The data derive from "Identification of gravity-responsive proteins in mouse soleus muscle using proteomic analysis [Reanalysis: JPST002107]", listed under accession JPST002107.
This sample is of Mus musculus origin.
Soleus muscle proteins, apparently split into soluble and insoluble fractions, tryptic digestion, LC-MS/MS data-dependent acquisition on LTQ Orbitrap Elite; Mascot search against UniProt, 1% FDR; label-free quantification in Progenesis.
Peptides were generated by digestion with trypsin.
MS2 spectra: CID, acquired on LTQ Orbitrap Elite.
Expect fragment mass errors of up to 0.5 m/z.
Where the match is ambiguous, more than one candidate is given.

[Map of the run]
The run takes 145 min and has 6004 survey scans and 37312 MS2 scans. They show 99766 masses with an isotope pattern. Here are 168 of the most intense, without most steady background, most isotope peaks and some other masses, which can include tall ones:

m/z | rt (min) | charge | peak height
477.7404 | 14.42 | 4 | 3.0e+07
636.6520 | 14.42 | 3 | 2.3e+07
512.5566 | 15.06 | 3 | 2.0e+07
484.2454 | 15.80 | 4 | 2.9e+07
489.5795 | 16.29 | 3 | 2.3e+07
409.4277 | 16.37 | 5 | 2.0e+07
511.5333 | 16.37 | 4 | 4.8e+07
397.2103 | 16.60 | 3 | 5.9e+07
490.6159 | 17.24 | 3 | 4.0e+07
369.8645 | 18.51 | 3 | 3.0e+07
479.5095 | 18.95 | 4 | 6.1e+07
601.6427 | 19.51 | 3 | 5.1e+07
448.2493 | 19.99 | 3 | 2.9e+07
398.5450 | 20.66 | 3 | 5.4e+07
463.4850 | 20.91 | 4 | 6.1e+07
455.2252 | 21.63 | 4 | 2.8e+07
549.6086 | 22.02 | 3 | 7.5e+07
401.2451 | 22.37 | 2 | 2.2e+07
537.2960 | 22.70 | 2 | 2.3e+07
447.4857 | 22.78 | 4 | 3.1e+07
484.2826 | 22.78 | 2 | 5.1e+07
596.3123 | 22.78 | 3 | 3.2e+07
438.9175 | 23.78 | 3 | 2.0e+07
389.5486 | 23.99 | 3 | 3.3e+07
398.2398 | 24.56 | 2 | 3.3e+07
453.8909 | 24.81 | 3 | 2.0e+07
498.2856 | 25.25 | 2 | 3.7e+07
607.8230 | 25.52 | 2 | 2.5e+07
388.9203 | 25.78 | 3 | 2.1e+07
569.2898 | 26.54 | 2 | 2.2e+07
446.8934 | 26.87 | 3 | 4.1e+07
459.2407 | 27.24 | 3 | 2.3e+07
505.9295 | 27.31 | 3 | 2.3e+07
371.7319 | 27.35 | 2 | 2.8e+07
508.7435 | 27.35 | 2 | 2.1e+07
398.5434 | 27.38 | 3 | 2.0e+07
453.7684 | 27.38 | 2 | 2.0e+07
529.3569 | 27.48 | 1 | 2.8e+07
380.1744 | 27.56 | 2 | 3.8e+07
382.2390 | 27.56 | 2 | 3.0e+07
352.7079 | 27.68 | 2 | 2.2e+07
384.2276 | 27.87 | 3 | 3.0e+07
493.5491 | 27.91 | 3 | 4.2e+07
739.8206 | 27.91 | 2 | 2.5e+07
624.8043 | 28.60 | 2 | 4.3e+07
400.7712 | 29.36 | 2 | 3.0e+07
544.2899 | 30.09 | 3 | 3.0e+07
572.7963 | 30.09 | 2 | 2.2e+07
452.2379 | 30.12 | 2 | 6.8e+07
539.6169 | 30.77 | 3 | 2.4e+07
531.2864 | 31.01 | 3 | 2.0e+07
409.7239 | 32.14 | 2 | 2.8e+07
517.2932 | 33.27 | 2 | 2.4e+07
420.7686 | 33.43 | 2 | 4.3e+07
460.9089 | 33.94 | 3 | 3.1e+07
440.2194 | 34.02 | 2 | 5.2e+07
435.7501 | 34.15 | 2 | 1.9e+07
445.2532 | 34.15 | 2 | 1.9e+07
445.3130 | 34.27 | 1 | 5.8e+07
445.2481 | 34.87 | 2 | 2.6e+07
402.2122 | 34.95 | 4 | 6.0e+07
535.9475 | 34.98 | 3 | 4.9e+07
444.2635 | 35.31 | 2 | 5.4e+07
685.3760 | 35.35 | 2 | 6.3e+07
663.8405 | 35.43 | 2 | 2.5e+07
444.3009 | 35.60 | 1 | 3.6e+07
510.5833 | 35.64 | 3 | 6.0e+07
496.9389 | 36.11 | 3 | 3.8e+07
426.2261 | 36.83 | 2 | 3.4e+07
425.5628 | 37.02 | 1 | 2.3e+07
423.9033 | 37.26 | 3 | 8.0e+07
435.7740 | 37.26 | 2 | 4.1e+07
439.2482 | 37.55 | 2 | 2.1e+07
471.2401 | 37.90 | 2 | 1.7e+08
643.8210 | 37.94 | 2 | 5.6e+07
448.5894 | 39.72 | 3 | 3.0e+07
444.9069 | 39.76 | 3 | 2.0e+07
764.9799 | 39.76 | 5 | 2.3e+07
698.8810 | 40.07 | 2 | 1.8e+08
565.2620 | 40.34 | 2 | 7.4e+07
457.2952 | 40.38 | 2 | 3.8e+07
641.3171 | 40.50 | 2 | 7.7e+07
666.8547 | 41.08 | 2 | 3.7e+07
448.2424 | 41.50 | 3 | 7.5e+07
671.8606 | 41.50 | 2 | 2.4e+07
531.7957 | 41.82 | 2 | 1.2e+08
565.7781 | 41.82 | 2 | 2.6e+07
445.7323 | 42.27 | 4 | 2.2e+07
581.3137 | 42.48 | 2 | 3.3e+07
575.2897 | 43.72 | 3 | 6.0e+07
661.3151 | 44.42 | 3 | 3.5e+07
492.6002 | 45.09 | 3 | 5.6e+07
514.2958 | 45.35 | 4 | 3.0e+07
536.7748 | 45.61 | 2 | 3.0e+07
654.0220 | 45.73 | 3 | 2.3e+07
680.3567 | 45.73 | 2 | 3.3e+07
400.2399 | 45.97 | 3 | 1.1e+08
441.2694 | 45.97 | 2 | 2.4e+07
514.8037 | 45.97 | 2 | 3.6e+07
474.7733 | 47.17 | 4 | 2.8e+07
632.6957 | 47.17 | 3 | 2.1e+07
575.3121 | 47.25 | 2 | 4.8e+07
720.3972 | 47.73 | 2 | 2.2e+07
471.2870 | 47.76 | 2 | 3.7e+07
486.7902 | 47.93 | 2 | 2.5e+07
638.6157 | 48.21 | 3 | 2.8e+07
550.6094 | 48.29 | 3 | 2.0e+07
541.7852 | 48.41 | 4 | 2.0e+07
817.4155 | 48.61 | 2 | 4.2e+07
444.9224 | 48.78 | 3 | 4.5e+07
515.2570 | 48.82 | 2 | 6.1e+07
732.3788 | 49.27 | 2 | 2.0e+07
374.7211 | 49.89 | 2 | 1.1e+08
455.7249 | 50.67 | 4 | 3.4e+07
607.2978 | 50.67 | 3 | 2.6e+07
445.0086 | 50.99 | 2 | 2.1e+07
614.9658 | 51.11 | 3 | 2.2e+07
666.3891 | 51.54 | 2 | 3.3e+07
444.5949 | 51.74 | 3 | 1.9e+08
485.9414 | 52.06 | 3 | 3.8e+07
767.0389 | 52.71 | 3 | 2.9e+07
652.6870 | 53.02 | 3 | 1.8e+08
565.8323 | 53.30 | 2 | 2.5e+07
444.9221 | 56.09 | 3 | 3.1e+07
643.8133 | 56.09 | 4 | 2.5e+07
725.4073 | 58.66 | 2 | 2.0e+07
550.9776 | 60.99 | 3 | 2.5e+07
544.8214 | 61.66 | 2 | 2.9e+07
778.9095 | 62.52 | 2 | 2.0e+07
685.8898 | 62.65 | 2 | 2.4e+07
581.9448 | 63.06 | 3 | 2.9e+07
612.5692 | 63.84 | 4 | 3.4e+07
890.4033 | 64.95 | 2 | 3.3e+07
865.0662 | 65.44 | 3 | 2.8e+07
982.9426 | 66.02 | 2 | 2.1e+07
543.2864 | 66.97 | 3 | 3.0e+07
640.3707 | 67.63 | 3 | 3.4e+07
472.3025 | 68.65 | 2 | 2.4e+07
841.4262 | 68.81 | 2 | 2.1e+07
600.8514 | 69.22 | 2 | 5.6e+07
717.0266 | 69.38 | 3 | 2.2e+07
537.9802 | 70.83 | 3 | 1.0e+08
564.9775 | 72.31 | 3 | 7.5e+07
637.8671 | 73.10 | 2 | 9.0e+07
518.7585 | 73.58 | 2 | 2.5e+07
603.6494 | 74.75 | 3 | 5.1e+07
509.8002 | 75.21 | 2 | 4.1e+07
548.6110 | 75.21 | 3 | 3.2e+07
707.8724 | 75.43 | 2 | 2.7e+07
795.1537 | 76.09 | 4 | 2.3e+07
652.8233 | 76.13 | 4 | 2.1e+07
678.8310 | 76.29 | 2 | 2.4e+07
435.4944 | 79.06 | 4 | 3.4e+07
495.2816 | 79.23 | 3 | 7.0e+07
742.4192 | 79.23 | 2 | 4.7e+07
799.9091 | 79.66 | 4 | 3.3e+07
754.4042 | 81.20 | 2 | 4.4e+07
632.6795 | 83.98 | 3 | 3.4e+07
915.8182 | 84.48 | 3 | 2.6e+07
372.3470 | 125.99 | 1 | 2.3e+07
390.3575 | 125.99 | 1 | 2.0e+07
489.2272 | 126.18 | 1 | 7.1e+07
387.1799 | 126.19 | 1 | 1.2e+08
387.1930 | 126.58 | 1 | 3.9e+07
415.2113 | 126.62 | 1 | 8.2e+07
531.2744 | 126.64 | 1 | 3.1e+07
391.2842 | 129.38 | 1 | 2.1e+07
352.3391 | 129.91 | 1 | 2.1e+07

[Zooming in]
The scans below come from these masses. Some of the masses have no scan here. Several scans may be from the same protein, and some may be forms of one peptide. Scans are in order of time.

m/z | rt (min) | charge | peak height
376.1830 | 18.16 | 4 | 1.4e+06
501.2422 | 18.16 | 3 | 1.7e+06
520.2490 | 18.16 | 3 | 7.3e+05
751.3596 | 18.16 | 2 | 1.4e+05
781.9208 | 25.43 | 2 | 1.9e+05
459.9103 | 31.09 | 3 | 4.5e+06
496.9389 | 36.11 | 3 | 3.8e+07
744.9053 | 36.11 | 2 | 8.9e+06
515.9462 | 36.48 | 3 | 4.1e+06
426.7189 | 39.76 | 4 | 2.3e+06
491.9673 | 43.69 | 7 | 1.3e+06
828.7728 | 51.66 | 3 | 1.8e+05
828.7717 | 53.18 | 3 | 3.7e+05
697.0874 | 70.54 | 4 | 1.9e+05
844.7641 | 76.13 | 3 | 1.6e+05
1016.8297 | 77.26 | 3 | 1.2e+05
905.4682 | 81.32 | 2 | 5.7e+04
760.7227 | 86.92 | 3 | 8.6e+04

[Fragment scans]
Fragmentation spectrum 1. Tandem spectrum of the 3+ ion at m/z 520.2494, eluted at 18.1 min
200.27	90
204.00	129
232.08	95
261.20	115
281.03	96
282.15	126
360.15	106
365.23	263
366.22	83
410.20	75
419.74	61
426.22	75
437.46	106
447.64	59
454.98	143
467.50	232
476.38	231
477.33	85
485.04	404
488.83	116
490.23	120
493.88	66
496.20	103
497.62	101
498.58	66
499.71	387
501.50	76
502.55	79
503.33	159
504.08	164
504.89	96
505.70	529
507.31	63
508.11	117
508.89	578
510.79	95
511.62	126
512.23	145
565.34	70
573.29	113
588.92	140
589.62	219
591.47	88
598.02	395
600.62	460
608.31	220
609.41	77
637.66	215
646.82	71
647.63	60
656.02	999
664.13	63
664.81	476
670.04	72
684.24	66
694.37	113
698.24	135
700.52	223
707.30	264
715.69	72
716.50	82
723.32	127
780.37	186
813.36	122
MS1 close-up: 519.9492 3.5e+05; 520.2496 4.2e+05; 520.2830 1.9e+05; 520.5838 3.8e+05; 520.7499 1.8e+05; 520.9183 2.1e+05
Fragment ions: 365.23 = y3, 608.31 = y6, 723.32 = y7, 426.22 = y8(2+), 600.62 = y10(2+), 664.81 = y11(2+), 232.08 = b2, 360.15 = b3, 476.38 = b7(2+), 598.02 = b10(2+), 588.92 = b10-H2O(2+), 204.00 = a2, 366.22 = y3 13C, 609.41 = y6 13C
Candidates:
1) C(cam)AQYK(cam)KDGADFAK [0.30]
2) C(cam)AQYKKDGAD(cam)FAK [0.20]
3) C(cam)AQYKK(cam)DGADFAK [0.15]
4) C(cam)AQYKKD(cam)GADFAK [0.05]
Source protein: Fructose-bisphosphate aldolase A (Aldoa, P05064) (or a close relative), if the peptide is right

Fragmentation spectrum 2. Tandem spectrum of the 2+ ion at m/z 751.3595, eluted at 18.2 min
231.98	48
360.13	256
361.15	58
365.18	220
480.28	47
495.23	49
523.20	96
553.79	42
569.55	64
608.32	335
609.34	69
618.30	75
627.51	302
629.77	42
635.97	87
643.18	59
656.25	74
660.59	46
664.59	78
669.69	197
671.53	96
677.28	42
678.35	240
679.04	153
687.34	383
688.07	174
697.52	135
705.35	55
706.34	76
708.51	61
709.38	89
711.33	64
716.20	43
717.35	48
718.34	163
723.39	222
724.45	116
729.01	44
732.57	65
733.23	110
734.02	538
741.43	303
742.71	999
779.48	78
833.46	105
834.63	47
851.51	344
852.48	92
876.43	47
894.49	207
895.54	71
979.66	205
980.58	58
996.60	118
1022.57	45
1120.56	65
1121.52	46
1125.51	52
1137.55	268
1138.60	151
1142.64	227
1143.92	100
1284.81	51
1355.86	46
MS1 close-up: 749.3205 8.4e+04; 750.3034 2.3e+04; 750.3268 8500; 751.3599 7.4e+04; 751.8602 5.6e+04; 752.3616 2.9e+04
Fragment ions: 365.18 = y3, 480.28 = y4, 608.32 = y6, 723.39 = y7, 851.51 = y8, 979.66 = y9, 1142.64 = y10, 635.97 = y11(2+), 671.53 = y12(2+), 231.98 = b2, 360.13 = b3, 523.20 = b4, 779.48 = b6, 894.49 = b7, 1022.57 = b9, 1137.55 = b10, 678.35 = b12(2+), 705.35 = y7-H2O, 706.34 = y7-NH3, 833.46 = y8-H2O, 876.43 = b7-H2O, 1120.56 = b10-NH3, 495.23 = a4, 742.71 = p-H2O(2+), 361.15 = b3 13C, 609.34 = y6 13C, 724.45 = y7 13C, 834.63 = y8-H2O 13C, 852.48 = y8 13C, 895.54 = b7 13C, 980.58 = y9 13C, 1121.52 = b10-NH3 13C, 1138.60 = b10 13C
Candidates:
1) C(cam)AQYKKDGADFAK [0.99]
Source protein: Fructose-bisphosphate aldolase A (Aldoa, P05064) (or a close relative)

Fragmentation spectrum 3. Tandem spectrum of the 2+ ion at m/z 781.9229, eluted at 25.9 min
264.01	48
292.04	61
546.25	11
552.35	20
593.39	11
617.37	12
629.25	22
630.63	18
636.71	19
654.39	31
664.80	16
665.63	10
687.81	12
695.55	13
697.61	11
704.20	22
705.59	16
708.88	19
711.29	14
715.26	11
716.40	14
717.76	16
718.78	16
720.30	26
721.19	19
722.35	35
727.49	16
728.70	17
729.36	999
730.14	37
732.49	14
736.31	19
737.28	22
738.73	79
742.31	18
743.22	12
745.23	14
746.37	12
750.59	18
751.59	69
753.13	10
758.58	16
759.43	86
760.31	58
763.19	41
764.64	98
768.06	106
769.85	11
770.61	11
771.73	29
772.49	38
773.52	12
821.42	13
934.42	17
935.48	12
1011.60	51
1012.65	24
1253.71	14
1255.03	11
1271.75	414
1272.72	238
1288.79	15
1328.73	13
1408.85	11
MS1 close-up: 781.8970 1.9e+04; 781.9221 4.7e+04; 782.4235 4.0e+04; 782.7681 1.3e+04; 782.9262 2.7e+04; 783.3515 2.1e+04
Fragment ions: 629.25 = y5, 1011.60 = y9, 1271.75 = y11, 292.04 = b2, 720.30 = b6, 264.01 = a2, 1012.65 = y9 13C, 1272.72 = y11 13C
Candidates:
1) (cam)-PHPYPALTPEQKK [0.50]
2) PH(cam)PYPALTPEQKK [0.20]
Source protein: Fructose-bisphosphate aldolase A (Aldoa, P05064), if the peptide is right

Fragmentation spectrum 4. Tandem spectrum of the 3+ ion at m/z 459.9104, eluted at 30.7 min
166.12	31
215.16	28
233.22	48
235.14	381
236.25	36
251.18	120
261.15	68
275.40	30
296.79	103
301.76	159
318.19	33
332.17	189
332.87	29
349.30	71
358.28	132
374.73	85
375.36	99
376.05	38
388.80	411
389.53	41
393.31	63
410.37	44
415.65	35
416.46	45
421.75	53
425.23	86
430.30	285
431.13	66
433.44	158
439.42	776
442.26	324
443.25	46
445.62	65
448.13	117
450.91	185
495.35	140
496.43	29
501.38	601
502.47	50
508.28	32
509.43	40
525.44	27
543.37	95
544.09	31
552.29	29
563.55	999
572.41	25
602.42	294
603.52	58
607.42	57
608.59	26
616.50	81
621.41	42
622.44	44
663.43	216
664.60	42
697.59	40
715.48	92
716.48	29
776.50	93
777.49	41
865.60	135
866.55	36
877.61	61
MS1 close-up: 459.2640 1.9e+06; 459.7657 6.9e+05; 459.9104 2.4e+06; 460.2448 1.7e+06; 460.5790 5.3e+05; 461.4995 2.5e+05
Fragment ions: 275.40 = y2, 501.38 = y4, 251.18 = y4(2+), 602.42 = y5, 301.76 = y5(2+), 715.48 = y6, 358.28 = y6(2+), 442.26 = y8(2+), 572.41 = y10(2+), 235.14 = b2, 495.35 = b4, 296.79 = b5(2+), 663.43 = b6, 776.50 = b7, 388.80 = b7(2+), 877.61 = b8, 439.42 = b8(2+), 616.50 = b11(2+), 865.60 = y8-H2O, 433.44 = y8-H2O(2+), 563.55 = y10-H2O(2+), 430.30 = b8-H2O(2+), 543.37 = b10-H2O(2+), 332.17 = b3 or b6(2+), 496.43 = b4 13C, 502.47 = y4 13C, 603.52 = y5 13C, 664.60 = b6 13C, 716.48 = y6 13C, 777.49 = b7 13C
Candidates:
1) PHPYPALTPEQK [0.99]
Source protein: Fructose-bisphosphate aldolase A (Aldoa, P05064)

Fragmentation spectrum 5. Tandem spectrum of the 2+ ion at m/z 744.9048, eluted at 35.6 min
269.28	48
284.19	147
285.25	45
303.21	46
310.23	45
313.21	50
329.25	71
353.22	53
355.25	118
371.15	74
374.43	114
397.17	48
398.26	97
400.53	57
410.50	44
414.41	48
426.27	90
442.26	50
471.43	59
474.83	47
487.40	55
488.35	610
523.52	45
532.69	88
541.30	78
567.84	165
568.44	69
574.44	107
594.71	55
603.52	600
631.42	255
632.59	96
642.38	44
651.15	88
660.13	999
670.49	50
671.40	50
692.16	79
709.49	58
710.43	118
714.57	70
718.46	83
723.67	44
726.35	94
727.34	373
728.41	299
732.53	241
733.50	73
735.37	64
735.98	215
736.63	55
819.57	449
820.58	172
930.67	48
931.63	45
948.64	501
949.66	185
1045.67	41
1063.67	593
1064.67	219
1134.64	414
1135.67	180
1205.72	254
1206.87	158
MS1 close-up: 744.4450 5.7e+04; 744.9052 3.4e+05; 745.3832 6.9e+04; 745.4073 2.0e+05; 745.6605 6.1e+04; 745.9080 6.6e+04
Fragment ions: 303.21 = y2, 374.43 = y3, 487.40 = y4, 574.44 = y5, 631.42 = y6, 732.53 = y7, 819.57 = y8, 410.50 = y8(2+), 948.64 = y9, 474.83 = y9(2+), 1063.67 = y10, 532.69 = y10(2+), 1134.64 = y11, 567.84 = y11(2+), 1205.72 = y12, 603.52 = y12(2+), 660.13 = y13(2+), 284.19 = b3, 355.25 = b4, 426.27 = b5, 541.30 = b6, 670.49 = b7, 714.57 = y7-H2O, 930.67 = y9-H2O, 1045.67 = y10-H2O, 651.15 = y13-H2O(2+), 398.26 = a5, 735.98 = p-H2O(2+), 632.59 = y6 13C, 733.50 = y7 13C, 820.58 = y8 13C, 949.66 = y9 13C, 1064.67 = y10 13C, 1135.67 = y11 13C, 1206.87 = y12 13C
Candidates:
1) GILAADESTGSIAKR [0.99]
Source protein: Fructose-bisphosphate aldolase A (Aldoa, P05064)

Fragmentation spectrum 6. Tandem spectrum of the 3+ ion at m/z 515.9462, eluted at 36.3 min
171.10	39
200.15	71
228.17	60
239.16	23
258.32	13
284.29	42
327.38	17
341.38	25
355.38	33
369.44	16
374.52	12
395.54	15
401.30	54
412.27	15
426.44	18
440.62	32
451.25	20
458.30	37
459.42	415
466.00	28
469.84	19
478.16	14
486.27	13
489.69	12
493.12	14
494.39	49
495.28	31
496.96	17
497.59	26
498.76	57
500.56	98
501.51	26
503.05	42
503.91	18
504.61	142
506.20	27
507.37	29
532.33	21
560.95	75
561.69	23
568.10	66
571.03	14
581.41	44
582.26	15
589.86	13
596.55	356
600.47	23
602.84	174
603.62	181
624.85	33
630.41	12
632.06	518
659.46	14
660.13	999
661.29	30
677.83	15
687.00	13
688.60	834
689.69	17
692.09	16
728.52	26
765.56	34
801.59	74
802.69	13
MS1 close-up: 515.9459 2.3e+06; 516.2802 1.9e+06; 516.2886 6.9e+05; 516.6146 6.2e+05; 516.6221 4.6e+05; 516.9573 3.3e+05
Fragment ions: 560.95 = y10(2+), 596.55 = y11(2+), 632.06 = y12(2+), 688.60 = y13(2+), 459.42 = y13(3+), 171.10 = b2, 284.29 = b3, 458.30 = b9(2+)
Candidates:
1) GILAADE(cam)STGSIAKR [0.20]
2) GILAAD(cam)ESTGSIAKR [0.10]
3) GILAADESTGSIAK(cam)R [0.05]
Source protein: Fructose-bisphosphate aldolase A (Aldoa, P05064), if the peptide is right

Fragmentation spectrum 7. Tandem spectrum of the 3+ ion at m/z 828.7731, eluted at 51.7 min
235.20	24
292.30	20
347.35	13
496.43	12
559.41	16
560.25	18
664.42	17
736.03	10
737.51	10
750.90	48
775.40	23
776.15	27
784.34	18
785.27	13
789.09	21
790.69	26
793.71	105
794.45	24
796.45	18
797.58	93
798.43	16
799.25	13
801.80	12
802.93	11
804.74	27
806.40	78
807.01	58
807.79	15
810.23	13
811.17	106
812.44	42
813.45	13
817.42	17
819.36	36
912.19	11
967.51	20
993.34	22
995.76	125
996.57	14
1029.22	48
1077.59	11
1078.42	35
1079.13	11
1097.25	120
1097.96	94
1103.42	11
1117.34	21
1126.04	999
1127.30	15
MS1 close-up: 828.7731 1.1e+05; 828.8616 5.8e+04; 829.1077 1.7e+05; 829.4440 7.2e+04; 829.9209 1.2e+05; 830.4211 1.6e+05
Fragment ions: 811.17 = y7, 804.74 = y13(2+), 995.76 = y17(2+), 1126.04 = y19(2+), 776.15 = b7
Candidates:
1) PHPYPALTPEQK(cam)KELSDIAHR [0.25]
2) PHPYPALTPE(cam)QKKELSDIAHR [0.05]
Source protein: Fructose-bisphosphate aldolase A (Aldoa, P05064), if the peptide is right

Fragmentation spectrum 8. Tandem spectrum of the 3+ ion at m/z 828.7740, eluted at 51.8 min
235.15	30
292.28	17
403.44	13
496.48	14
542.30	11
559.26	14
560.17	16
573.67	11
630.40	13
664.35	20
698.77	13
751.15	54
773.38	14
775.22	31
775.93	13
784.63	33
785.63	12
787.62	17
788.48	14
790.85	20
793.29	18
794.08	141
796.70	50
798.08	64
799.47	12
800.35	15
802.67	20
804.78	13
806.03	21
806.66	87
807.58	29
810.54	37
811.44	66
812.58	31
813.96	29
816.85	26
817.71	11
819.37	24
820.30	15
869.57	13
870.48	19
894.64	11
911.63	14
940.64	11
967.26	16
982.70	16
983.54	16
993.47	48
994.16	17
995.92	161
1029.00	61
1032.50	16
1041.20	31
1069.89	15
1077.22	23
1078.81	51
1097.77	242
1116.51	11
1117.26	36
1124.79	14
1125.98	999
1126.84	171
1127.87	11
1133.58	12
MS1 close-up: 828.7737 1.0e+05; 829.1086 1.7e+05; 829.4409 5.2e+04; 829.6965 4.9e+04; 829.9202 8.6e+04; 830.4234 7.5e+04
Fragment ions: 811.44 = y7, 995.92 = y17(2+), 1077.22 = y18(2+), 1125.98 = y19(2+), 235.15 = b2, 812.58 = y7 13C
Candidates:
1) PHPYPALTPEQK(cam)KELSDIAHR [0.45]
2) PHPYPALTPE(cam)QKKELSDIAHR [0.20]
Source protein: Fructose-bisphosphate aldolase A (Aldoa, P05064), if the peptide is right

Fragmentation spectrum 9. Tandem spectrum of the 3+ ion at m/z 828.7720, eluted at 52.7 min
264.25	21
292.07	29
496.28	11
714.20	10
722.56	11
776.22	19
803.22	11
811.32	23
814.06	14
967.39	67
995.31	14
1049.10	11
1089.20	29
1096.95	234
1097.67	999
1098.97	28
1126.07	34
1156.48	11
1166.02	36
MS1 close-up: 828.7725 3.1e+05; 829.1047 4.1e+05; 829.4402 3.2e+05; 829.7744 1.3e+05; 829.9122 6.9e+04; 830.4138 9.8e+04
Fragment ions: 496.28 = y4, 811.32 = y7, 967.39 = y17(2+), 1096.95 = y19(2+), 1166.02 = y20(2+), 292.07 = b2, 264.25 = a2
Candidates:
1) (cam)-PHPYPALTPEQKKELSDIAHR [0.30]
2) PH(cam)PYPALTPEQKKELSDIAHR [0.10]
Source protein: Fructose-bisphosphate aldolase A (Aldoa, P05064), if the peptide is right

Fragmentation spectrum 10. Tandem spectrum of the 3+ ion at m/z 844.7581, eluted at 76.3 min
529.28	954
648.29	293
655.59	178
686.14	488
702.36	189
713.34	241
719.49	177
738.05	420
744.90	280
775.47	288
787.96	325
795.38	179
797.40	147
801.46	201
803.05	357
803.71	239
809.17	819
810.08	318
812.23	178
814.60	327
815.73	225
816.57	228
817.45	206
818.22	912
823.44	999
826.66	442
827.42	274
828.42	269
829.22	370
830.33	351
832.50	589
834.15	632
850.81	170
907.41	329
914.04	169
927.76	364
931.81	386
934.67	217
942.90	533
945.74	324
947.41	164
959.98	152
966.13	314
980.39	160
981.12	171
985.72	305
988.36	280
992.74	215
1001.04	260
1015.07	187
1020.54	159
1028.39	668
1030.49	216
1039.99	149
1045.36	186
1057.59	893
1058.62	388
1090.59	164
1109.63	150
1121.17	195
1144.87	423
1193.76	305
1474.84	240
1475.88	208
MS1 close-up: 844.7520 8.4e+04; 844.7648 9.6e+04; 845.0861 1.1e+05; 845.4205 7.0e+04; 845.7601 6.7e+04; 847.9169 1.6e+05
Fragment ions: 775.47 = y8, 832.50 = y9, 1057.59 = y12, 803.71 = y18(2+), 931.81 = y21(2+), 1045.36 = y23(2+), 814.60 = b8, 927.76 = b9, 1090.59 = b10, 1109.63 = b24(2+), 1193.76 = b26(2+), 1001.04 = b22-H2O(2+), 1058.62 = y12 13C
Candidates:
1) VC(cam)SPIISGLYQ(deam)GAGAPGAGGFGAQAPK [0.40]
2) VC(cam)SPIISGLYQGAGAPGAGGFGAQAPK via the M+1 peak [0.35]
Source protein: Heat shock 70 kDa protein 1A (Hspa1a, Q61696), if the peptide is right

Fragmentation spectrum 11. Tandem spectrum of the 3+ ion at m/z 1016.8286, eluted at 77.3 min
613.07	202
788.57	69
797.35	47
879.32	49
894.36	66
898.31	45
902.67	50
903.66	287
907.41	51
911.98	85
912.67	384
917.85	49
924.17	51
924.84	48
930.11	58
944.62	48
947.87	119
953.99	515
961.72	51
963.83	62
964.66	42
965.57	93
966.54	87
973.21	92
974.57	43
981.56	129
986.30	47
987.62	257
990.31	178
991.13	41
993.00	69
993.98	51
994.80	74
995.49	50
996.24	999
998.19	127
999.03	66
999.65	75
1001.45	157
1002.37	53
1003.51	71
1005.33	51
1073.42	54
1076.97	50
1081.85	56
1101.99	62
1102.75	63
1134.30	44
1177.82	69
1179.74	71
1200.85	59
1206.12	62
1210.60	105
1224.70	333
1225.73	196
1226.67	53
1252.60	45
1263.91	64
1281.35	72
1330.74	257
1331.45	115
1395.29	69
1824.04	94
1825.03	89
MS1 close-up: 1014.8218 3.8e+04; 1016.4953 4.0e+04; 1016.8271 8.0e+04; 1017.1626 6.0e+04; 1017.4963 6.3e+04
Fragment ions: 902.67 = y10, 1224.70 = y13, 613.07 = y13(2+), 963.83 = y20(2+), 987.62 = y29(3+), 1824.04 = b17, 912.67 = b17(2+), 1281.35 = b25(2+), 1330.74 = b26(2+), 953.99 = b28(3+), 973.21 = b29(3+), 903.66 = b17-H2O(2+), 1225.73 = y13 13C, 1825.03 = b17 13C
Candidates:
1) SGRFC(cam)C(cam)EPAGGLTSLTEPPKGPGFGVQAGL via the M+1 peak [0.75]
2) SGRFC(cam)C(cam)EPAGGLTSLTEPPKGPGFGVQ(deam)AGL [0.10]
Source protein: NADH dehydrogenase [ubiquinone] flavoprotein 2, mitochondrial (Ndufv2, Q9D6J6)

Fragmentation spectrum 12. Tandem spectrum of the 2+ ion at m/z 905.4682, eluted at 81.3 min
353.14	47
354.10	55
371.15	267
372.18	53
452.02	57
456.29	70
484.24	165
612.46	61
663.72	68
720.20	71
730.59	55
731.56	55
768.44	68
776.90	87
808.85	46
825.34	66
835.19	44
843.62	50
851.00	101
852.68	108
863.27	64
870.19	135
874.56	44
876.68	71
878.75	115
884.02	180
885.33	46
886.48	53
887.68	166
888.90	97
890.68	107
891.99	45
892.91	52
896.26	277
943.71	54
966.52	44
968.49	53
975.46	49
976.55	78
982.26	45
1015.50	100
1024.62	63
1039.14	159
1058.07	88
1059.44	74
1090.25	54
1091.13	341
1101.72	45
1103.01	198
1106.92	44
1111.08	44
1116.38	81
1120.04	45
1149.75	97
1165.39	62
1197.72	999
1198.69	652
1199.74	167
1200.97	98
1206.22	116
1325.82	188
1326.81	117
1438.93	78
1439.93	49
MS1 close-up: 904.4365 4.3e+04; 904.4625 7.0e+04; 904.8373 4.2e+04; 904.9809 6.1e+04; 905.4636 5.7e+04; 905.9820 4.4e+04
Fragment ions: nothing assigned
Candidates: unknown

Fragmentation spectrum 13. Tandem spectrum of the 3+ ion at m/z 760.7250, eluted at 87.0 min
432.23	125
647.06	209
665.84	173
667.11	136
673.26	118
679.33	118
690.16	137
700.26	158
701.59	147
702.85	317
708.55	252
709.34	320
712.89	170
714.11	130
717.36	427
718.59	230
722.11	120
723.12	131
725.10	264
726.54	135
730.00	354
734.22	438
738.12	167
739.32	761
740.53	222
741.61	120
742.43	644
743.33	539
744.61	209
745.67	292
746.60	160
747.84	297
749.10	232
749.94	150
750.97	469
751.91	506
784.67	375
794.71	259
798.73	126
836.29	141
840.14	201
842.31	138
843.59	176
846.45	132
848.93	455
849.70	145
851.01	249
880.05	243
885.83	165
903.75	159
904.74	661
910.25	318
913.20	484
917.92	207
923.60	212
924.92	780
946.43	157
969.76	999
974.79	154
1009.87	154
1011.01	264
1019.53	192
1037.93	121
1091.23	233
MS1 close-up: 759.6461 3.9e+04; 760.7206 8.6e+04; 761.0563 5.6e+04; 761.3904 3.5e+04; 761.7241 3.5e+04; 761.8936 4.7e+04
Fragment ions: 432.23 = y4, 708.55 = y6, 836.29 = y7, 923.60 = y8, 784.67 = y13(2+), 848.93 = y14(2+), 913.20 = y15(2+), 969.76 = y16(2+), 1091.23 = y19(2+), 679.33 = b12(2+), 723.12 = b13(2+), 843.59 = b15(2+), 924.92 = b16(2+), 1011.01 = b18(2+)
Candidates:
1) VGSVLQEGC(cam)EK(cam)ISQLYGDLK [0.45]
2) VGSVLQEGC(cam)E(cam)KISQLYGDLK [0.20]
Source protein: Succinate dehydrogenase [ubiquinone] flavoprotein subunit, mitochondrial (Sdha, Q8K2B3), if the peptide is right

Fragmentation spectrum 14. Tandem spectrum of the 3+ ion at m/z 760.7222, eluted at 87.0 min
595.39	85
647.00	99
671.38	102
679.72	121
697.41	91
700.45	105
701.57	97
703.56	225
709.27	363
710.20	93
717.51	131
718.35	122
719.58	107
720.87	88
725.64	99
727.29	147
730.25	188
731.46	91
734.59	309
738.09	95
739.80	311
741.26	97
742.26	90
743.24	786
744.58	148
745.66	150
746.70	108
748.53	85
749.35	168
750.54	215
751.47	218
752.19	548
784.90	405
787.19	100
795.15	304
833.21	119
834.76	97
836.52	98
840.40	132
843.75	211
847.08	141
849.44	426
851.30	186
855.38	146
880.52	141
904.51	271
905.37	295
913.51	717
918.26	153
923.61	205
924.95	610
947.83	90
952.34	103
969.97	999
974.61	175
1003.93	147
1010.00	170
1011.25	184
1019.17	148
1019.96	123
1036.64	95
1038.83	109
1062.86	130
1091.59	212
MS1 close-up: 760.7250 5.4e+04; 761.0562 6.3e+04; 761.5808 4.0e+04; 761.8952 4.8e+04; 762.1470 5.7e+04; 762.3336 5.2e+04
Fragment ions: nothing assigned
Candidates: no confident match

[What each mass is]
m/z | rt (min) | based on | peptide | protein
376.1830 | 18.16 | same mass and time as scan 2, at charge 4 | C(cam)AQYKKDGADFAK | Aldoa (or a close relative)
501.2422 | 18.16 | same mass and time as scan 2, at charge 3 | C(cam)AQYKKDGADFAK | Aldoa (or a close relative)
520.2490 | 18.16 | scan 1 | C(cam)AQYK(cam)KDGADFAK (only a guess) | Aldoa (or a close relative), if the peptide is right
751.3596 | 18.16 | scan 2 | C(cam)AQYKKDGADFAK | Aldoa (or a close relative)
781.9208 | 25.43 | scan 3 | (cam)-PHPYPALTPEQKK (only a guess) | Aldoa, if the peptide is right
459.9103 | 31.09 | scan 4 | PHPYPALTPEQK | Aldoa
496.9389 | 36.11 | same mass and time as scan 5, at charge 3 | GILAADESTGSIAKR | Aldoa
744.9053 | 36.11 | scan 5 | GILAADESTGSIAKR | Aldoa
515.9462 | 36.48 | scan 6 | GILAADE(cam)STGSIAKR (only a guess) | Aldoa, if the peptide is right
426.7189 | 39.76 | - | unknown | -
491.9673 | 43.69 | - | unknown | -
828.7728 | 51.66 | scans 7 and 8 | PHPYPALTPEQK(cam)KELSDIAHR (only a guess) | Aldoa, if the peptide is right
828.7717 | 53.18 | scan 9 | (cam)-PHPYPALTPEQKKELSDIAHR (only a guess) | Aldoa, if the peptide is right
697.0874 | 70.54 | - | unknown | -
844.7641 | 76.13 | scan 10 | VC(cam)SPIISGLYQ(deam)GAGAPGAGGFGAQAPK (only a guess) | Hspa1a, if the peptide is right
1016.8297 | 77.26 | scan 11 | SGRFC(cam)C(cam)EPAGGLTSLTEPPKGPGFGVQAGL via the M+1 peak (uncertain) | Ndufv2
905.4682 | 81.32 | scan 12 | unknown | -
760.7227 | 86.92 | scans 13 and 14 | VGSVLQEGC(cam)EK(cam)ISQLYGDLK (only a guess) | Sdha, if the peptide is right

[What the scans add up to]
- Scans 2, 4 and 5: 3 peptides of Fructose-bisphosphate aldolase A (Aldoa, P05064). These scans cover residues 2-13, 29-43 and 135-147 of its 364 residues. 1 of the peptides could also come from a close relative. Scans 1, 3, 6, 7, 8 and 9 may belong here too.